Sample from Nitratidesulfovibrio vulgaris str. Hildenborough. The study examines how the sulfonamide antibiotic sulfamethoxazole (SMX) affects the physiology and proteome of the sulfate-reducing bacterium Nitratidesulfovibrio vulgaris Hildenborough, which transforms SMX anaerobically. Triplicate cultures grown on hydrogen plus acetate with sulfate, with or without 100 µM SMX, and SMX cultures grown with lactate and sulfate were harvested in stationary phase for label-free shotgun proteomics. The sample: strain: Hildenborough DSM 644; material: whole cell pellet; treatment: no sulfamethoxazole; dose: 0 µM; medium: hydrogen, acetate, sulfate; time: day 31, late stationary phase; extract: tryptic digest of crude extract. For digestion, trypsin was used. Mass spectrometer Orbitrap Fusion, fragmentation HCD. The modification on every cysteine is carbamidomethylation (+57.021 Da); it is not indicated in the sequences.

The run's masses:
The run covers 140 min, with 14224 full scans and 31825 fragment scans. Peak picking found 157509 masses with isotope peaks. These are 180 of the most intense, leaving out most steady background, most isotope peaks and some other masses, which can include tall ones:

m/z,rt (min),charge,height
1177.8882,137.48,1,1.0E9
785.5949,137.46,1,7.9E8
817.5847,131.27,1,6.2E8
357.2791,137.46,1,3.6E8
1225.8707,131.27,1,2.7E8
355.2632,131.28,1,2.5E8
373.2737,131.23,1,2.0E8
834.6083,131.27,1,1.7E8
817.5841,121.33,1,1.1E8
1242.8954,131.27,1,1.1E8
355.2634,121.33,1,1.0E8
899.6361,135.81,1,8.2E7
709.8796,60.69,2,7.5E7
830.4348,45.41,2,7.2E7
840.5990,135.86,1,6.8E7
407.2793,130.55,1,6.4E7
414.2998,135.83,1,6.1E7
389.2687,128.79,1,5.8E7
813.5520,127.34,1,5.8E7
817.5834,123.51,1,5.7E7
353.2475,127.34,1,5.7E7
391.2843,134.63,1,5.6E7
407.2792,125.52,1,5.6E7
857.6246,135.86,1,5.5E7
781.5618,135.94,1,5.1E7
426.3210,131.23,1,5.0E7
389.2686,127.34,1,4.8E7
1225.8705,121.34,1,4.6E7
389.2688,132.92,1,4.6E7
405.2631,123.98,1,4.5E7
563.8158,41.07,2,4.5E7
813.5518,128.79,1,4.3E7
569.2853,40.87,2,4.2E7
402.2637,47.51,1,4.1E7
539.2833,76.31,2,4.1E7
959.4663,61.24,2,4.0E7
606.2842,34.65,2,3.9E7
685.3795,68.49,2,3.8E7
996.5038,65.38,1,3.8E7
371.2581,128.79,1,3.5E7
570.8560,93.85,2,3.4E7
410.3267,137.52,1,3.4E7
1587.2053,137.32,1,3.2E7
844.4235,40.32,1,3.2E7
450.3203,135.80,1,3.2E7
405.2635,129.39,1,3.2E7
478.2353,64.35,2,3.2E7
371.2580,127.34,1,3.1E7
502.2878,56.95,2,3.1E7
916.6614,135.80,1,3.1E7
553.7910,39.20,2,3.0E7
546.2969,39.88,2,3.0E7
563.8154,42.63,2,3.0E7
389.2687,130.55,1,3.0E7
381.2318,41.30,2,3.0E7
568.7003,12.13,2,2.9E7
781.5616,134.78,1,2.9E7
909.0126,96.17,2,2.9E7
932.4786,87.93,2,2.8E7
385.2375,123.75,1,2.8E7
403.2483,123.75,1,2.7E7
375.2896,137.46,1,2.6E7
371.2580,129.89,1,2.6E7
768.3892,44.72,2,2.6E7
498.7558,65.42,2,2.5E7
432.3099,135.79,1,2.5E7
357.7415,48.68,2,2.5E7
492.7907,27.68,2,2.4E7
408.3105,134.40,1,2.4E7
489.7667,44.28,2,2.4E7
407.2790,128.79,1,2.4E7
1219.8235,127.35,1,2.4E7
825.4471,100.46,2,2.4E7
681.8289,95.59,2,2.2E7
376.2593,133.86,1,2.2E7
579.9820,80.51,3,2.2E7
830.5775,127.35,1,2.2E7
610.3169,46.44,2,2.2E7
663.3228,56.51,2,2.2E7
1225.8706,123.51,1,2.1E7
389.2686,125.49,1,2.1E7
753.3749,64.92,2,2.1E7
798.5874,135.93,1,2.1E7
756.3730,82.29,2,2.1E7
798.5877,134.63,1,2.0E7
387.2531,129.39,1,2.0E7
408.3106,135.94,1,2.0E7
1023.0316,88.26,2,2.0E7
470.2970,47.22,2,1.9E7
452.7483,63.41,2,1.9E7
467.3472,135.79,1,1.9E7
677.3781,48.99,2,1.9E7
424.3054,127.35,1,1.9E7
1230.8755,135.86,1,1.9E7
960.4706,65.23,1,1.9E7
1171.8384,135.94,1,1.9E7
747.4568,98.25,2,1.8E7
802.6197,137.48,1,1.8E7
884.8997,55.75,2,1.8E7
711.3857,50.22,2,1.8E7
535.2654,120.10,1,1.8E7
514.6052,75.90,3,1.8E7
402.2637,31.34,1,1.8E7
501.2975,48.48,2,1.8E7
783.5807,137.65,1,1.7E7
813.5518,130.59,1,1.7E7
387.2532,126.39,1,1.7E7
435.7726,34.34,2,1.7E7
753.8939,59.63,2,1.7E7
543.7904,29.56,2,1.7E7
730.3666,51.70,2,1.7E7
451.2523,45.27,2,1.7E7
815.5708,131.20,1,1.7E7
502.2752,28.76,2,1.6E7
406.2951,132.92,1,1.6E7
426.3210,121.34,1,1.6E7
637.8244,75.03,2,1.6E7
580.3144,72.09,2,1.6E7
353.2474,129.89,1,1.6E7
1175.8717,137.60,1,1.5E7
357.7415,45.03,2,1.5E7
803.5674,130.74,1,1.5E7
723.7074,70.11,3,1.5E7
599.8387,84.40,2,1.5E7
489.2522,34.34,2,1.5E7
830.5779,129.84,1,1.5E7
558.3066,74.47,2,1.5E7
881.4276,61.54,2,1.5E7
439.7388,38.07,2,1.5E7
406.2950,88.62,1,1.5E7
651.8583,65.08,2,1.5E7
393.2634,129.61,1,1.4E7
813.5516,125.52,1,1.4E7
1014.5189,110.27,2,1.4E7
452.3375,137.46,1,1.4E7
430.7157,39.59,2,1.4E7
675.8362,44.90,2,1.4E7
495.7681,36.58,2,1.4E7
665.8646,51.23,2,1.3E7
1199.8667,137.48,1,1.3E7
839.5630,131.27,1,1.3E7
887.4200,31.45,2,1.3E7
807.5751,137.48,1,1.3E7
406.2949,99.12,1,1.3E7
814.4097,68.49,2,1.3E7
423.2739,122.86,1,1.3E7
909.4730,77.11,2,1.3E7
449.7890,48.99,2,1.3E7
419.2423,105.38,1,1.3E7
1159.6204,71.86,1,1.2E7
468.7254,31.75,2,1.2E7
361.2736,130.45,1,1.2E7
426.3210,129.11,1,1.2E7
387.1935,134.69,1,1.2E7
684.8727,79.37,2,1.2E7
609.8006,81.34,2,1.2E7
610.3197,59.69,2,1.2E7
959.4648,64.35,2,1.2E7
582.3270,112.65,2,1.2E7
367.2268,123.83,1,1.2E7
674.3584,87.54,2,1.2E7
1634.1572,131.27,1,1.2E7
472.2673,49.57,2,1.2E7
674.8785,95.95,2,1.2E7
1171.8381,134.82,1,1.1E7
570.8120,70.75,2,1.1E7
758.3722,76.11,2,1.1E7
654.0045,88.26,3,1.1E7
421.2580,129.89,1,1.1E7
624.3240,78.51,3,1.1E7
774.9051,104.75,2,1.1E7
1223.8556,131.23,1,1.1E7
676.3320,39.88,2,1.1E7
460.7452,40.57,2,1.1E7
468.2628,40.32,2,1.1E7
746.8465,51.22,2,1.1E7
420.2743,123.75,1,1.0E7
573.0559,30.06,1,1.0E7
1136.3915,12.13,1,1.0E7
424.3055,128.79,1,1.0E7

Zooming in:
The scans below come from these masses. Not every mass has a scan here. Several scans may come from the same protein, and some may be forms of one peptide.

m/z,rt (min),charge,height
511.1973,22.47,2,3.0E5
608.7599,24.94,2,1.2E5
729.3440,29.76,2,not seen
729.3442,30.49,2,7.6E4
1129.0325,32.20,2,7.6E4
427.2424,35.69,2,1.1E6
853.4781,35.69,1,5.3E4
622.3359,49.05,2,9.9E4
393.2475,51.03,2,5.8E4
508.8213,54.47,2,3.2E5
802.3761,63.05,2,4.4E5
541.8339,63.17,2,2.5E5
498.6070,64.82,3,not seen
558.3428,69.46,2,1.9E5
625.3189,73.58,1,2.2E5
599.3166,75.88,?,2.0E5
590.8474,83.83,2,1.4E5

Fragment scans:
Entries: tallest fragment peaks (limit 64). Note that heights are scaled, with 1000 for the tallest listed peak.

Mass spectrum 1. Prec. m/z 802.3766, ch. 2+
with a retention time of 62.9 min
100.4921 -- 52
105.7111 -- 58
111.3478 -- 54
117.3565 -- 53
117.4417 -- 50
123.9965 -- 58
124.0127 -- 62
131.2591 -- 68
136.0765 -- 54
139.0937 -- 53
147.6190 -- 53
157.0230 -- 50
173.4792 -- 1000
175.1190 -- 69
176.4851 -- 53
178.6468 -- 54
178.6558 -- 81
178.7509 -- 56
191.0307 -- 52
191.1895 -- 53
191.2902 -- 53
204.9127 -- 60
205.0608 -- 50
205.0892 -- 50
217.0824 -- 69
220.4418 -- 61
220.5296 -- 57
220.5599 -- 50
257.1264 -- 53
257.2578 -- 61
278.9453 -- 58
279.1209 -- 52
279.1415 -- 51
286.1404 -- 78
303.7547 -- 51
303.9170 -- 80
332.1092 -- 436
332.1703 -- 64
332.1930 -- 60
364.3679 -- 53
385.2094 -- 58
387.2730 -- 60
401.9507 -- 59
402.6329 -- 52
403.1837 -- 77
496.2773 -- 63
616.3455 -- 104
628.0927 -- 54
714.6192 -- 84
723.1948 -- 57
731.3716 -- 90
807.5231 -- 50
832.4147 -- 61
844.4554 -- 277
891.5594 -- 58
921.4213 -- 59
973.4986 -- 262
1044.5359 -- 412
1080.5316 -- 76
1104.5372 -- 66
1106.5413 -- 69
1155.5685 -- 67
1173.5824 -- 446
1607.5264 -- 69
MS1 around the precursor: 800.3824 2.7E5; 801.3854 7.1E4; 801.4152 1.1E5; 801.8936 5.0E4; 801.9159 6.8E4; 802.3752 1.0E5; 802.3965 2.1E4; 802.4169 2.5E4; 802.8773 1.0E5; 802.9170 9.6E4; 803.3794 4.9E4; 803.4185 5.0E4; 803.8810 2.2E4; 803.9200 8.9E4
Match: TDDVEAELDNDVLR
Assignment confidence: very strong, 99%
Fragment assignments: y1 +R at 175.1190; y3 +VL at 387.2730; y5 +ND at 616.3455; y6 +D at 731.3716; y7 +L at 844.4554; y8 +E at 973.4986; y9 +A at 1044.5359; y10 +E at 1173.5824; b2 +TD at 217.0824; b3 +D at 332.1092; y10-H2O at 1155.5685

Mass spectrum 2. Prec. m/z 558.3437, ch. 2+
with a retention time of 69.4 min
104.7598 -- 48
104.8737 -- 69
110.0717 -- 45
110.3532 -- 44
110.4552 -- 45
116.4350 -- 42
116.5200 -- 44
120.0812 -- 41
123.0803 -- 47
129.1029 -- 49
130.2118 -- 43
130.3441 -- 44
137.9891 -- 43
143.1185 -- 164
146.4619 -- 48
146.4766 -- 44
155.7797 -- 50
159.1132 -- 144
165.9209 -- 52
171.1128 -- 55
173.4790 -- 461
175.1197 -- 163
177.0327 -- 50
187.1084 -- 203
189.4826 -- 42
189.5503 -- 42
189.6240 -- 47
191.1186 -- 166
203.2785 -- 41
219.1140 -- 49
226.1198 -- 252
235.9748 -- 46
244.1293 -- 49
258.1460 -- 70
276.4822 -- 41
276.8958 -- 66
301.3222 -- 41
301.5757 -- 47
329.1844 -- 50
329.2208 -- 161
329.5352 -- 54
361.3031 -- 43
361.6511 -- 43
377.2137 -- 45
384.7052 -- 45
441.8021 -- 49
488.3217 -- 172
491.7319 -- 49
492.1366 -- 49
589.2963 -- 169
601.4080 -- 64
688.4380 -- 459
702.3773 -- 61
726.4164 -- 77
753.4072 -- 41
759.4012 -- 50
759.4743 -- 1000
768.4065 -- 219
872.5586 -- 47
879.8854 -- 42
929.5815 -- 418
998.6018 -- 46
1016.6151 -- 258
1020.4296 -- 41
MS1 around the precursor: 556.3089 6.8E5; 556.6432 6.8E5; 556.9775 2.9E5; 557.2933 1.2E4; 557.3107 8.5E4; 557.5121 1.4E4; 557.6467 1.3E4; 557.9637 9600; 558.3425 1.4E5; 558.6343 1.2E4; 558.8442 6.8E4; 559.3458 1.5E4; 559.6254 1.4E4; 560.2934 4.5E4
Match: VSGIASLTVLR
Assignment confidence: very strong, 99%
Fragment assignments: y1 +R at 175.1197; y4 +TVL at 488.3217; y5 +L at 601.4080; y6 +S at 688.4380; y7 +A at 759.4743; y8 +I at 872.5586; y9 +G at 929.5815; y10 +S at 1016.6151; b2 +VS at 187.1084; b3 +G at 244.1293; y10-H2O at 998.6018; b3-H2O at 226.1198; a2 at 159.1132; GI-CO internal at 143.1185; GI internal at 171.1128; SGI internal at 258.1460; SGIA internal at 329.1844

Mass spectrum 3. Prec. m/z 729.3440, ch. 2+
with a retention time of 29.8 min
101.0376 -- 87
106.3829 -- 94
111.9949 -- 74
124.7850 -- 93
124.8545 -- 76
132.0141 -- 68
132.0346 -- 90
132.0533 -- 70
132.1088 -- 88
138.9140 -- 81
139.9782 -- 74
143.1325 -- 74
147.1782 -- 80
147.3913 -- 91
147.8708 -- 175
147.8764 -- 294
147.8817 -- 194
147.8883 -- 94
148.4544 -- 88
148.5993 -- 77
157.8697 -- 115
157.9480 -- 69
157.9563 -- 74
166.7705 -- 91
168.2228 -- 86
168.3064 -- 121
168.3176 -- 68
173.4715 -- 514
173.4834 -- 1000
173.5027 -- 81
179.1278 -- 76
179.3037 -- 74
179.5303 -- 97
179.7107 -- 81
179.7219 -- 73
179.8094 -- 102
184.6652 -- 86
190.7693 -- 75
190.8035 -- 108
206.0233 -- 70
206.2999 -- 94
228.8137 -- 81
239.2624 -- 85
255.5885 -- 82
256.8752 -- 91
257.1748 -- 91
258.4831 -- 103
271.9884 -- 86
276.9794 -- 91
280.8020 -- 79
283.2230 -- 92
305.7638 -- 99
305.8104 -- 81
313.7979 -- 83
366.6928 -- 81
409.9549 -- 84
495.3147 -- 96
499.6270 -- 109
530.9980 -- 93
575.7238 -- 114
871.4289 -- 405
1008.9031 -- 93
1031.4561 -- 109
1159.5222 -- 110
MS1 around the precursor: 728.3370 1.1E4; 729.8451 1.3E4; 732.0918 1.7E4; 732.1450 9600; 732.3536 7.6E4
Match: LGGAAGCPADAEAAAR
Assignment confidence: weak, 60%
Runners-up: anything else (weak, 40%)
Fragment assignments: y9 at 871.4289; y10 +C at 1031.4561; y12 +AG at 1159.5222

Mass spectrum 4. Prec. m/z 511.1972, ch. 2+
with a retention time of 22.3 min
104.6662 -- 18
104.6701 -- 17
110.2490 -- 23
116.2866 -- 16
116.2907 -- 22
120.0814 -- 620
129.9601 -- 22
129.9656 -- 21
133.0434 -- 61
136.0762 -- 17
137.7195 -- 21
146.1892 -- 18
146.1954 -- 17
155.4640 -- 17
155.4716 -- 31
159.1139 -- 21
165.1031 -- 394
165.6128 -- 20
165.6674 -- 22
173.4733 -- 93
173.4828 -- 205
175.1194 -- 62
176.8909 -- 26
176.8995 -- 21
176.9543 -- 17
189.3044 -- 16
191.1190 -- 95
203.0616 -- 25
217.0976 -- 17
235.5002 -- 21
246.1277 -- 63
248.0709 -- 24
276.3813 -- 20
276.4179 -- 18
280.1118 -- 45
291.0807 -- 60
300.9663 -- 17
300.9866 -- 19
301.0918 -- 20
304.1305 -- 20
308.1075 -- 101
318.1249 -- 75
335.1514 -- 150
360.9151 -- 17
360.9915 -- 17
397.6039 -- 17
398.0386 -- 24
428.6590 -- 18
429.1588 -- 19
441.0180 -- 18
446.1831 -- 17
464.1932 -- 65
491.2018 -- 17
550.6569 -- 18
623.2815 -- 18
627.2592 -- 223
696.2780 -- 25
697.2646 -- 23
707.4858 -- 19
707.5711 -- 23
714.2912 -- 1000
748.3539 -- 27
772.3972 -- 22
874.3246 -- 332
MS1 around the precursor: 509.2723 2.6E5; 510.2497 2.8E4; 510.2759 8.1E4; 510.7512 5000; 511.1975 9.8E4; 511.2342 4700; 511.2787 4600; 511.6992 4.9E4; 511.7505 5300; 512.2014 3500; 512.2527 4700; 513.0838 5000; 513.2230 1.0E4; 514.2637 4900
Match: FCSYECR
Assignment confidence: very strong, 99%
Fragment assignments: y1 +R at 175.1194; y2 +C at 335.1514; y3 +E at 464.1932; y4 +Y at 627.2592; y5 +S at 714.2912; y6 +C at 874.3246; b2 +FC at 308.1075; y2-NH3 at 318.1249; y3-H2O at 446.1831; y5-H2O at 696.2780; y5-NH3 at 697.2646; y6-H2O 2+ at 428.6590; a2 at 280.1118; CS internal at 248.0709; imm(F) at 120.0814; imm(C(cam)) at 133.0434; imm(Y) at 136.0762; y6-H2O 2+ M+1 at 429.1588

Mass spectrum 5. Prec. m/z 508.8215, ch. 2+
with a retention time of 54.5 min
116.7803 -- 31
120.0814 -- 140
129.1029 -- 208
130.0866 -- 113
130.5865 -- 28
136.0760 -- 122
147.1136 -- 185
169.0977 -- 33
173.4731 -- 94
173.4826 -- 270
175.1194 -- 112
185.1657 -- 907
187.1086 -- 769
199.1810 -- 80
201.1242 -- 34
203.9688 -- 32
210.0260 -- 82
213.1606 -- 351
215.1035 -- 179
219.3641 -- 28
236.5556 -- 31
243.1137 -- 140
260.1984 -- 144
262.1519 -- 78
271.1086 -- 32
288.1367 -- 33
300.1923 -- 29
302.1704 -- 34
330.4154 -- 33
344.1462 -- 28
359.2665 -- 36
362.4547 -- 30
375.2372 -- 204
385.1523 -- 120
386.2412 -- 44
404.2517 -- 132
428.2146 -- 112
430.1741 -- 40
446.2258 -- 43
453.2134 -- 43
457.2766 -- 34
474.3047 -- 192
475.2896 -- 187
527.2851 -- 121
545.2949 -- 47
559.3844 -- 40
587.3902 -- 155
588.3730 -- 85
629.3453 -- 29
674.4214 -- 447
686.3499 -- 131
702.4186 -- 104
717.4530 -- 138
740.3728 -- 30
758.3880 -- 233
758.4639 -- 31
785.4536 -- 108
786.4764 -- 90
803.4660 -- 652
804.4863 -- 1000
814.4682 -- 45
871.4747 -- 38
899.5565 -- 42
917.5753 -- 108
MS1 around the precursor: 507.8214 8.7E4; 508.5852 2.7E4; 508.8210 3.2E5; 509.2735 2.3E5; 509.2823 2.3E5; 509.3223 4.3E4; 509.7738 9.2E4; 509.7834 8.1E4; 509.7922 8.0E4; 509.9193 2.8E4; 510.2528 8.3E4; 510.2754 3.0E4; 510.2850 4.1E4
Match: VLSGTSLVLK
Assignment confidence: very strong, 99%
Fragment assignments: y1 +K at 147.1136; y2 +L at 260.1984; y3 +V at 359.2665; y5 +SL at 559.3844; y7 +GT at 717.4530; y8 +S at 804.4863; y9 +L at 917.5753; b2 +VL at 213.1606; b3 +S at 300.1923; b6 +GTS at 545.2949; y1-H2O at 129.1029; y1-NH3 at 130.0866; y8-H2O at 786.4764; y9-H2O at 899.5565; b6-H2O at 527.2851; a2 at 185.1657; TSL internal at 302.1704

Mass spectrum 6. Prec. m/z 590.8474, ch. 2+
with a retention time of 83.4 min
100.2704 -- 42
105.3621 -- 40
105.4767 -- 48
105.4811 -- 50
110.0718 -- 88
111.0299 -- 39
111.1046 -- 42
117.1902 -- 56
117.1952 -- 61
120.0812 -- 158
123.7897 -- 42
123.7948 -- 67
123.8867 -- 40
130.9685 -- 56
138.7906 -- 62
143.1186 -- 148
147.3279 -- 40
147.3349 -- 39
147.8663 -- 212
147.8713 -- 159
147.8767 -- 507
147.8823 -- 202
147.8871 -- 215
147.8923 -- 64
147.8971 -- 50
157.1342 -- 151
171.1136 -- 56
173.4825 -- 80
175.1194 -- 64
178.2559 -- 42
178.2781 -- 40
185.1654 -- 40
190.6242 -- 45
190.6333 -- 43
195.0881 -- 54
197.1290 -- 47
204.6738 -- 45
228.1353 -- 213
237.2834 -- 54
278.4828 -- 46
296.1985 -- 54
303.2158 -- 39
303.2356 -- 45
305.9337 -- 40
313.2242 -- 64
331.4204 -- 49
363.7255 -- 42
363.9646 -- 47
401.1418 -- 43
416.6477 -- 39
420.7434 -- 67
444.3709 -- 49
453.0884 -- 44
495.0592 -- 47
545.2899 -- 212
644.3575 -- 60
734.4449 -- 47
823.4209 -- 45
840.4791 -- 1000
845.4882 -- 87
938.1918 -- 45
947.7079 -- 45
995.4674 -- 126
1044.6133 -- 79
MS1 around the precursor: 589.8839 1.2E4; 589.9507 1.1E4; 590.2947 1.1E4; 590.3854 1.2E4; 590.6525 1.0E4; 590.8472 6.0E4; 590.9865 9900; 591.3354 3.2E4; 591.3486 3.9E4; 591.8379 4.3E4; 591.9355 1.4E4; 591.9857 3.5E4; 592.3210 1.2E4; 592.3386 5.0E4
Match: GLGLPVVPCIR
Assignment confidence: very strong, 99%
Fragment assignments: y1 +R at 175.1194; y4 +PCI at 545.2899; y5 +V at 644.3575; y7 +PV at 840.4791; y7 2+ at 420.7434; b2 +GL at 171.1136; b3 +G at 228.1353; a2 at 143.1186; PVV internal at 296.1985

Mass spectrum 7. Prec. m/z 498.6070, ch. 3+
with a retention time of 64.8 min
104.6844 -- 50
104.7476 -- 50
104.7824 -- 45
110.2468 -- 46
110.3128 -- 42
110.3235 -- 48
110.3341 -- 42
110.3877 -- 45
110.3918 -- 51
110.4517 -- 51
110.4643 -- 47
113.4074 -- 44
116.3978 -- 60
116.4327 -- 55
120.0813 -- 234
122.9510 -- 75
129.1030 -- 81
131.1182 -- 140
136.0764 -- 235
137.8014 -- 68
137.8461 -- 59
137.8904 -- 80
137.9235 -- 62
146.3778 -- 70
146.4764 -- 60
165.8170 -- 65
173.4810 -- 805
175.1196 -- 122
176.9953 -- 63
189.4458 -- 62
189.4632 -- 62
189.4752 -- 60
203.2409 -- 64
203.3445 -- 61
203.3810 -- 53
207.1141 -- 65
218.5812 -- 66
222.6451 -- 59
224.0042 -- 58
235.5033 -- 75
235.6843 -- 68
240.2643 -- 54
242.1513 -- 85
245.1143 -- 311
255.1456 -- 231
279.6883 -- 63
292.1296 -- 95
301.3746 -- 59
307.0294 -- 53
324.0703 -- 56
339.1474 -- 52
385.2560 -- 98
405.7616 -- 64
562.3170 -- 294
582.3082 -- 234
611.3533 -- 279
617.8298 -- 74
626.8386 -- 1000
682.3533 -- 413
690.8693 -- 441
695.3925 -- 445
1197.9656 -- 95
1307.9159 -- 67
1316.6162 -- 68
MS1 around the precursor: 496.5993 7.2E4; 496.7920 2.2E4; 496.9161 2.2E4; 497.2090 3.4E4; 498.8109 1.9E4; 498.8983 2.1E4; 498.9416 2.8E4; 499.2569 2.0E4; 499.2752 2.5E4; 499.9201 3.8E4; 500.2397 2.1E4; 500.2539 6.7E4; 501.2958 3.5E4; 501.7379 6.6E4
Match: LQEGGREIPELPR
Assignment confidence: very strong, 99%
Fragment assignments: y1 +R at 175.1196; y3 +LP at 385.2560; y5 +PE at 611.3533; y10 2+ at 562.3170; y11 2+ +E at 626.8386; y12 2+ +Q at 690.8693; b2 +LQ at 242.1513; y2-NH3 at 255.1456; y11-H2O 2+ at 617.8298; y12-NH3 2+ at 682.3533

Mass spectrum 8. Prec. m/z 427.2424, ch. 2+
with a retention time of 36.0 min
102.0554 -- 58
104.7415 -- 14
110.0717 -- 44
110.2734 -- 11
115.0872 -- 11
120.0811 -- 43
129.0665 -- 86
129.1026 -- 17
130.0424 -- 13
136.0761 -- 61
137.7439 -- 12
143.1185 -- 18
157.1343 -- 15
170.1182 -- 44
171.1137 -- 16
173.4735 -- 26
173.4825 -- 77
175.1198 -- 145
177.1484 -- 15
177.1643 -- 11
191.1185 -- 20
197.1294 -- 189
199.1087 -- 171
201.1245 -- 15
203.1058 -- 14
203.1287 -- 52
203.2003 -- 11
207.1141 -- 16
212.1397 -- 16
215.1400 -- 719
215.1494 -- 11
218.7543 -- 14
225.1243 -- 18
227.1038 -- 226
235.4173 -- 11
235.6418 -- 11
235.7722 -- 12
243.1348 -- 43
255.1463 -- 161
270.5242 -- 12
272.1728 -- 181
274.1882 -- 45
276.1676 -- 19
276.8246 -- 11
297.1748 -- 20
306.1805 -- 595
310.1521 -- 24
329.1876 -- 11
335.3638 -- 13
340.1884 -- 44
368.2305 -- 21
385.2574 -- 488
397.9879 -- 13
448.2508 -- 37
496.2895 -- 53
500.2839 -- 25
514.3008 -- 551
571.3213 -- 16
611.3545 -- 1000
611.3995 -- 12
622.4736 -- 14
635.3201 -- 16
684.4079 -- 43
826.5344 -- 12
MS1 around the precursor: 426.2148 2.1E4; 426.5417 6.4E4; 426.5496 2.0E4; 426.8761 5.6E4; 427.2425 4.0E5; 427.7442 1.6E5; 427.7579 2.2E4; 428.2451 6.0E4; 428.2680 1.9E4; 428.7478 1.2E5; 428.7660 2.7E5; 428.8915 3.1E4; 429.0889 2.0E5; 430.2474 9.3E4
Against scan 7, the neutral mass is about 640.33 Da lighter. Recurring here: that scan's y1, y3 and y5.
Match: EIPELPR
Assignment confidence: very strong, 99%
Fragment assignments: y1 +R at 175.1198; y2 +P at 272.1728; y3 +L at 385.2574; y4 +E at 514.3008; y5 +P at 611.3545; y5 2+ at 306.1805; b2 +EI at 243.1348; b3 +P at 340.1884; y2-NH3 at 255.1463; y3-NH3 at 368.2305; y4-H2O at 496.2895; y5-H2O 2+ at 297.1748; b2-H2O at 225.1243; a1 at 102.0554; a2 at 215.1400; PE-CO internal at 199.1087; PE internal at 227.1038

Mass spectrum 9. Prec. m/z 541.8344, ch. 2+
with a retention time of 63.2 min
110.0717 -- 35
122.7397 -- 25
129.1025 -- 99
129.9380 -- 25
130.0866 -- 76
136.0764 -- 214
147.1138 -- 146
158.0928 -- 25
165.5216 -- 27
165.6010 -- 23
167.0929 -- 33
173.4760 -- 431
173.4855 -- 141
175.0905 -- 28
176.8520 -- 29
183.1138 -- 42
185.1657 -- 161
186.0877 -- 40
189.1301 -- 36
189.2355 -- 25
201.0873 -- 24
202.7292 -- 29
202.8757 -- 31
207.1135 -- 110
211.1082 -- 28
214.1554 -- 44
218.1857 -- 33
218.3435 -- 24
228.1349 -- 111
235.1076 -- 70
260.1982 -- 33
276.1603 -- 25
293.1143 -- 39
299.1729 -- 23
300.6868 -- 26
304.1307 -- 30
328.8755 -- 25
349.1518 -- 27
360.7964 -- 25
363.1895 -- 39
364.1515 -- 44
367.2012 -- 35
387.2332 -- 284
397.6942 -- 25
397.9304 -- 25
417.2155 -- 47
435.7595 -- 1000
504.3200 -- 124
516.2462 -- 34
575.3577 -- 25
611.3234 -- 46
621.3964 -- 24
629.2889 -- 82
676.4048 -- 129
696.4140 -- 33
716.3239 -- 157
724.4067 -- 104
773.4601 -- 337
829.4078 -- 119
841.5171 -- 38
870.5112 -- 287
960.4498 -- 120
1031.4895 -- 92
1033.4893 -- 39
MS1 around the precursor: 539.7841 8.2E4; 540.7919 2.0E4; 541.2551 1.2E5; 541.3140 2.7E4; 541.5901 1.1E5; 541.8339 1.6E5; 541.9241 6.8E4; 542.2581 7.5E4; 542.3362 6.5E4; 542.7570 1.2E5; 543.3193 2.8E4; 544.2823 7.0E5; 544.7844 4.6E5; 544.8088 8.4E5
Match: LVPPTAPFLK
Assignment confidence: very strong, 99%
Fragment assignments: y1 +K at 147.1138; y2 +L at 260.1982; y4 +PF at 504.3200; y5 +A at 575.3577; y7 +PT at 773.4601; y7 2+ at 387.2332; y8 +P at 870.5112; y8 2+ at 435.7595; b7 at 676.4048; y1-H2O at 129.1025; y1-NH3 at 130.0866; a2 at 185.1657; PPTA internal at 367.2012; TAPF internal at 417.2155; PPTAPF internal at 611.3234
Probable second peptide in the scan: INAYEAMLSHESEK, 3+, precursor 541.26. Ions: b2 at 228.1349; b3 at 299.1729; y3 at 363.1895; y5 at 629.2889; y6 at 716.3239; y7 at 829.4078; y8 at 960.4498; y9 at 1031.4895

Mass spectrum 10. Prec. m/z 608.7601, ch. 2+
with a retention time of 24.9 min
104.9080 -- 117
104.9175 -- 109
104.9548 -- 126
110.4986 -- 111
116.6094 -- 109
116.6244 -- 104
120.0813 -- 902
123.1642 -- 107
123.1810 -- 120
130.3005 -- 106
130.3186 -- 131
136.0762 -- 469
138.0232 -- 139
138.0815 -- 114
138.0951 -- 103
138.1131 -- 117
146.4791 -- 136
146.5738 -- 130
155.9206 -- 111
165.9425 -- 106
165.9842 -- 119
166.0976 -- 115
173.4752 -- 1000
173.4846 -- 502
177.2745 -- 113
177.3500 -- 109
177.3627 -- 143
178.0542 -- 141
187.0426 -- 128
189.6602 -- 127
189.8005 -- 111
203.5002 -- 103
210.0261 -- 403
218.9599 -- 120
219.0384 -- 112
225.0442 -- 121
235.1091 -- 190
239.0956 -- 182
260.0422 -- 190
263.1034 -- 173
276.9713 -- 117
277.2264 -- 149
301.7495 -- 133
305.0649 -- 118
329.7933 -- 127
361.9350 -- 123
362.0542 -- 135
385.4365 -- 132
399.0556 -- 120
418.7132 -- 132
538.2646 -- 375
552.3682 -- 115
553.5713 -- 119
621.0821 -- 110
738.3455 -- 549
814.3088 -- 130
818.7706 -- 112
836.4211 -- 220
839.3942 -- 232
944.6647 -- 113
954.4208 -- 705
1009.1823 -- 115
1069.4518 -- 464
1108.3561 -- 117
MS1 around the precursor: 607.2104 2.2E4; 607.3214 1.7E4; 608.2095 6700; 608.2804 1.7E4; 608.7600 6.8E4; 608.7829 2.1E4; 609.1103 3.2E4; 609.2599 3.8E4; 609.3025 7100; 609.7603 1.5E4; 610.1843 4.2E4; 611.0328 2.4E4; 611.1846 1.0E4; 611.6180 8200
Match: FDDTEAYAER
Assignment confidence: very strong, 99%
Fragment assignments: y4 at 538.2646; y6 +EA at 738.3455; y7 +T at 839.3942; y8 +D at 954.4208; y9 +D at 1069.4518; b2 +FD at 263.1034; a2 at 235.1091; imm(F) at 120.0813; imm(Y) at 136.0762

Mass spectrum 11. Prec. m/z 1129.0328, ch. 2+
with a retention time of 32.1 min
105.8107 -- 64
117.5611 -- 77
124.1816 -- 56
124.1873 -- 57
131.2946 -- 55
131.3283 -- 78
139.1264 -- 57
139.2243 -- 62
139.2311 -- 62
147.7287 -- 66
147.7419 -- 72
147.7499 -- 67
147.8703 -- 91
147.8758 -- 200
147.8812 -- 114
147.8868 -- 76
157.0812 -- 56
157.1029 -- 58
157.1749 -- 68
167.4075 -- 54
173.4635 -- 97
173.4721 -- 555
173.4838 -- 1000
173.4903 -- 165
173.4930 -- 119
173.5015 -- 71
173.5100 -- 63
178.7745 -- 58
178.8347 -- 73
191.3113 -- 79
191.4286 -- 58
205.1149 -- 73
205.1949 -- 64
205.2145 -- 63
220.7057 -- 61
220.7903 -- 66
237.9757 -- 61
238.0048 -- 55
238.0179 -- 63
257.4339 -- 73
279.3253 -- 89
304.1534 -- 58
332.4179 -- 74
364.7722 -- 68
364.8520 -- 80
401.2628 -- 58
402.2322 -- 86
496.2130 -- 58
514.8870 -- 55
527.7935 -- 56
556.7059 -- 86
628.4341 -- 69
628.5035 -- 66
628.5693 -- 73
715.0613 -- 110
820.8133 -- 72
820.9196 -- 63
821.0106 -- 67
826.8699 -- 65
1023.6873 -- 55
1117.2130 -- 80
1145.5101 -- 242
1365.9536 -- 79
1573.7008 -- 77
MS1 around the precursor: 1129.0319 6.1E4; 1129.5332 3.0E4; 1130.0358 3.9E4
Match: EATAPLTTGAAQPDTSPDADTAR
Assignment confidence: weak, 60%
Runners-up: anything else (weak, 40%)
Fragment assignments: y11 at 1145.5101; y16 at 1573.7008

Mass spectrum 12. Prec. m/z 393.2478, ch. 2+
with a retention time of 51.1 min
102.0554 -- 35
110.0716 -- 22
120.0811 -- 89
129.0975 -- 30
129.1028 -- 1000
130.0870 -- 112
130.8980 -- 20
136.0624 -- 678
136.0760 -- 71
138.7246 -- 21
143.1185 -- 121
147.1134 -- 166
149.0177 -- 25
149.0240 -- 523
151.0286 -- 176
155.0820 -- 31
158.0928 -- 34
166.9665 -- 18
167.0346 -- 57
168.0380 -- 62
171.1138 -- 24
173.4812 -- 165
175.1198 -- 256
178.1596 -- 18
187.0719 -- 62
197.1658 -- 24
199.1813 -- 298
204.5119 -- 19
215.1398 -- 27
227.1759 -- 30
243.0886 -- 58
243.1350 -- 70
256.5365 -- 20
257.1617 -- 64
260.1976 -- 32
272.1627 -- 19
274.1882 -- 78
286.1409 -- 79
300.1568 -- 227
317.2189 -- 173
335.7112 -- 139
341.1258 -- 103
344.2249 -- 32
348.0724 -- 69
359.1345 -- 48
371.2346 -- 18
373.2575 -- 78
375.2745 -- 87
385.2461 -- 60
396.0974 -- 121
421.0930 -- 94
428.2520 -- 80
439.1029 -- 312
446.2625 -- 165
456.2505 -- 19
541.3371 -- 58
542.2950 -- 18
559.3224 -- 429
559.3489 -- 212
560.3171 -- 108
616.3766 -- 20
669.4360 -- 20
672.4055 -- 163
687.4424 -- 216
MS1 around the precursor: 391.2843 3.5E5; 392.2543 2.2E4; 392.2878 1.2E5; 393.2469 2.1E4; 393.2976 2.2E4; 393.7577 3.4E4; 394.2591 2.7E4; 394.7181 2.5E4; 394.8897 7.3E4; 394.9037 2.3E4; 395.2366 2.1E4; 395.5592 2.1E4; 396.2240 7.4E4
Match: LLGEVVR
Assignment confidence: moderate, 75%
Runners-up: anything else (very weak, 25%)
Fragment assignments: y1 +R at 175.1198; y2 +V at 274.1882; y3 +V at 373.2575; y5 +GE at 559.3224; y6 +L at 672.4055; b2 +LL at 227.1759; y1-NH3 at 158.0928; y2-NH3 at 257.1617; y5-NH3 at 542.2950; a2 at 199.1813; imm(E) at 102.0554

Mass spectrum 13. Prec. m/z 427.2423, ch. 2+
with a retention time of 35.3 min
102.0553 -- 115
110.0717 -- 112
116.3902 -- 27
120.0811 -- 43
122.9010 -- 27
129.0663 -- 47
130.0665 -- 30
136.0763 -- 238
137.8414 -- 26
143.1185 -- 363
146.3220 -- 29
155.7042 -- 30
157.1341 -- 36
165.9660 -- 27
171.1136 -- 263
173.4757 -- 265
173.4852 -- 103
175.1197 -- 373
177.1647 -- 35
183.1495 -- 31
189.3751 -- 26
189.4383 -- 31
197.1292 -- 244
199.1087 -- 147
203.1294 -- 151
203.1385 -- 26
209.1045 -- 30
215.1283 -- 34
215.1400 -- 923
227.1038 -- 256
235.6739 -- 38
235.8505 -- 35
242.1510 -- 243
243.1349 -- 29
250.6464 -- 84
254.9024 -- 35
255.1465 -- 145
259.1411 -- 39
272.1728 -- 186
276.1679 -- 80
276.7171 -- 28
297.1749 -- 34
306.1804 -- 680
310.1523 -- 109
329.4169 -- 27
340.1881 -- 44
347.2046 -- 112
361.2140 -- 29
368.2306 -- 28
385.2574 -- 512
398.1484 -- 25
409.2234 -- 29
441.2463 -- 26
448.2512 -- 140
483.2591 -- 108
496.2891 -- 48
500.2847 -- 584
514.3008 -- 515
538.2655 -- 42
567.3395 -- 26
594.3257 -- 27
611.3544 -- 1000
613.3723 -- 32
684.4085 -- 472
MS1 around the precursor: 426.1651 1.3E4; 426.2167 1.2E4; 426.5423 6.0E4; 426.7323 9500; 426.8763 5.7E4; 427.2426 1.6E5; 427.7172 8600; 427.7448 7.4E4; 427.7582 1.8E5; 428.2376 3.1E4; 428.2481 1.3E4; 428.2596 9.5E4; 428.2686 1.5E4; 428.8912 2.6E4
Same precursor as scan 8. The peaks in common include that scan's b2, b3, y1, y2, y3, y4, y5 and y5 2+.
Match: EIPELPR
Assignment confidence: very strong, 99%
Fragment assignments: y1 +R at 175.1197; y2 +P at 272.1728; y3 +L at 385.2574; y4 +E at 514.3008; y5 +P at 611.3544; y5 2+ at 306.1804; b2 +EI at 243.1349; b3 +P at 340.1881; y2-NH3 at 255.1465; y3-NH3 at 368.2306; y4-H2O at 496.2891; y5-NH3 at 594.3257; y5-H2O 2+ at 297.1749; a1 at 102.0553; a2 at 215.1400; PE-CO internal at 199.1087; PE internal at 227.1038
Probable second peptide in the scan: AVAIPLDR, 2+, precursor 427.76. Ions: b2 at 171.1136; b3 at 242.1510; y4 at 500.2847; y5 at 613.3723; y6 at 684.4085

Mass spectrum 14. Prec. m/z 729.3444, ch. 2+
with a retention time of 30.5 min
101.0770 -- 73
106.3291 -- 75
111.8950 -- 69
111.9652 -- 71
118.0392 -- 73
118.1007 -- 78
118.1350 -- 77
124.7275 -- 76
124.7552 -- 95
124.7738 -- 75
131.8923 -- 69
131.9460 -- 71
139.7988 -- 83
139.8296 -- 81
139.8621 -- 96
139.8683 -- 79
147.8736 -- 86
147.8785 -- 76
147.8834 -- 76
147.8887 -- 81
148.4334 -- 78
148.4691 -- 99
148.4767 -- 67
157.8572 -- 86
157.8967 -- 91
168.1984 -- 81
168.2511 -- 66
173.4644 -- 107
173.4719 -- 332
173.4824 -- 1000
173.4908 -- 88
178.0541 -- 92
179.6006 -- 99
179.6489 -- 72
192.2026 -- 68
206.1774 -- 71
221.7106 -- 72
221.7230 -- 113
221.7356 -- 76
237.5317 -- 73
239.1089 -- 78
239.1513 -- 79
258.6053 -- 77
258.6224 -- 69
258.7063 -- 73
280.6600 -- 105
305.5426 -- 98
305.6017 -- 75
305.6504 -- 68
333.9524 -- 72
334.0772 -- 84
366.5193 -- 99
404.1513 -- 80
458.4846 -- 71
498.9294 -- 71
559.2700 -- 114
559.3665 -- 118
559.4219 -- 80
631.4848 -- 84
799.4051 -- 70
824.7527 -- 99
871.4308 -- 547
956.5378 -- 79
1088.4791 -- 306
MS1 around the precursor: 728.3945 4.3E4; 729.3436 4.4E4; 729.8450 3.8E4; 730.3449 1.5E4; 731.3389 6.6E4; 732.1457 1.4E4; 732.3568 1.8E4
Match: LGGAAGCPADAEAAAR
Assignment confidence: weak, 60%
Runners-up: anything else (weak, 40%)
Fragment assignments: y9 at 871.4308; y11 +GC at 1088.4791

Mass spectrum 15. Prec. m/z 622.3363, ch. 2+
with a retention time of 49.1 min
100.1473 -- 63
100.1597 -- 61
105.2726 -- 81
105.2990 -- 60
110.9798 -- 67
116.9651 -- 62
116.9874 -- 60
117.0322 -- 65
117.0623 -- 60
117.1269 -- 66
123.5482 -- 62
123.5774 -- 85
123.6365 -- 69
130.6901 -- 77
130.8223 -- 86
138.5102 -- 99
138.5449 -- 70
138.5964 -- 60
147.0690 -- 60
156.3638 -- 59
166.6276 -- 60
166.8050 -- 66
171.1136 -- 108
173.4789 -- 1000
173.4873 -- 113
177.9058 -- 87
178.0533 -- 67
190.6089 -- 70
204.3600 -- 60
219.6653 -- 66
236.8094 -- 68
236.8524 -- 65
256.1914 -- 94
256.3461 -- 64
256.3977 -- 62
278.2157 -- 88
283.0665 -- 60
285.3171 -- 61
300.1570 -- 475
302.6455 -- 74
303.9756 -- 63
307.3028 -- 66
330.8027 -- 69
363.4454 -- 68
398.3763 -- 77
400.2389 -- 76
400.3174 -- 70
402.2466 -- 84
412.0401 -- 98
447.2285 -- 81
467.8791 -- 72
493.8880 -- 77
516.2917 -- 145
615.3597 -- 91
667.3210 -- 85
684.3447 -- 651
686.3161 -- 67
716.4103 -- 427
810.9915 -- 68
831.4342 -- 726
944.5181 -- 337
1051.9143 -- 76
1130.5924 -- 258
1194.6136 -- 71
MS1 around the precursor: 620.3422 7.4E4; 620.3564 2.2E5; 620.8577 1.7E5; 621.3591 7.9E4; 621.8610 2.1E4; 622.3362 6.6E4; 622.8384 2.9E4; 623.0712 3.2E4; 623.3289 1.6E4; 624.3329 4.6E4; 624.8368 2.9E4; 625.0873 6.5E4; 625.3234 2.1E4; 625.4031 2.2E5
Match: LGELDTVNLNR
Assignment confidence: very strong, 99%
Fragment assignments: y3 +LNR at 402.2466; y4 +N at 516.2917; y5 +V at 615.3597; y6 +T at 716.4103; y7 +D at 831.4342; y8 +L at 944.5181; y10 +GE at 1130.5924; b2 +LG at 171.1136; b3 +E at 300.1570

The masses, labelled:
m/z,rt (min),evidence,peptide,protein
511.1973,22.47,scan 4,FCSYECR,TRASH domain-containing protein (Q72BH9)
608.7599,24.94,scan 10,FDDTEAYAER,Iron-sulfur cluster-binding protein (Q728Q9)
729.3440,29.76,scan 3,LGGAAGCPADAEAAAR (uncertain),"Radical SAM domain protein (Q726V3), if the peptide is right"
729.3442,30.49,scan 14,LGGAAGCPADAEAAAR (uncertain),"Radical SAM domain protein (Q726V3), if the peptide is right"
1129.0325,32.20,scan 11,EATAPLTTGAAQPDTSPDADTAR (uncertain),"pdxA, if the peptide is right"
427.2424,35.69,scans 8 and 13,EIPELPR,TRASH domain-containing protein (Q72BH9)
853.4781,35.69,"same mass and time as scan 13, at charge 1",EIPELPR,TRASH domain-containing protein (Q72BH9)
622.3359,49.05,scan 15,LGELDTVNLNR,histidine kinase (Q725U0)
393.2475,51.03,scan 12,LLGEVVR (uncertain),"pdxA, if the peptide is right"
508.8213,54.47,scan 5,VLSGTSLVLK,Iron-sulfur cluster-binding protein (Q728Q9)
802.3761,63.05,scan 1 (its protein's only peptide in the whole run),TDDVEAELDNDVLR,"Heat shock protein, Hsp20 family (Q72C13) (rests on one peptide)"
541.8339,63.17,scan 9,LVPPTAPFLK,Iron-sulfur cluster-binding protein (Q728Q9)
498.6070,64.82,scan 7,LQEGGREIPELPR,TRASH domain-containing protein (Q72BH9)
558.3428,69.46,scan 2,VSGIASLTVLR,Iron-sulfur cluster-binding protein (Q728Q9)
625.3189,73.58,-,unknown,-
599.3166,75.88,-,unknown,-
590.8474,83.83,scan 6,GLGLPVVPCIR,Radical SAM domain protein (Q726V3)

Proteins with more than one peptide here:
- Scans 2, 5, 9 and 10: 4 peptides of Iron-sulfur cluster-binding protein (DVU_2544, Q728Q9). These scans cover residues 155-164, 199-208, 215-225 and 243-252 of its 271 residues.
- Scans 4, 7, 8 and 13: 3 peptides of TRASH domain-containing protein (DVU_1657, Q72BH9). These scans cover residues 69-75 and 82-94 of its 99 residues.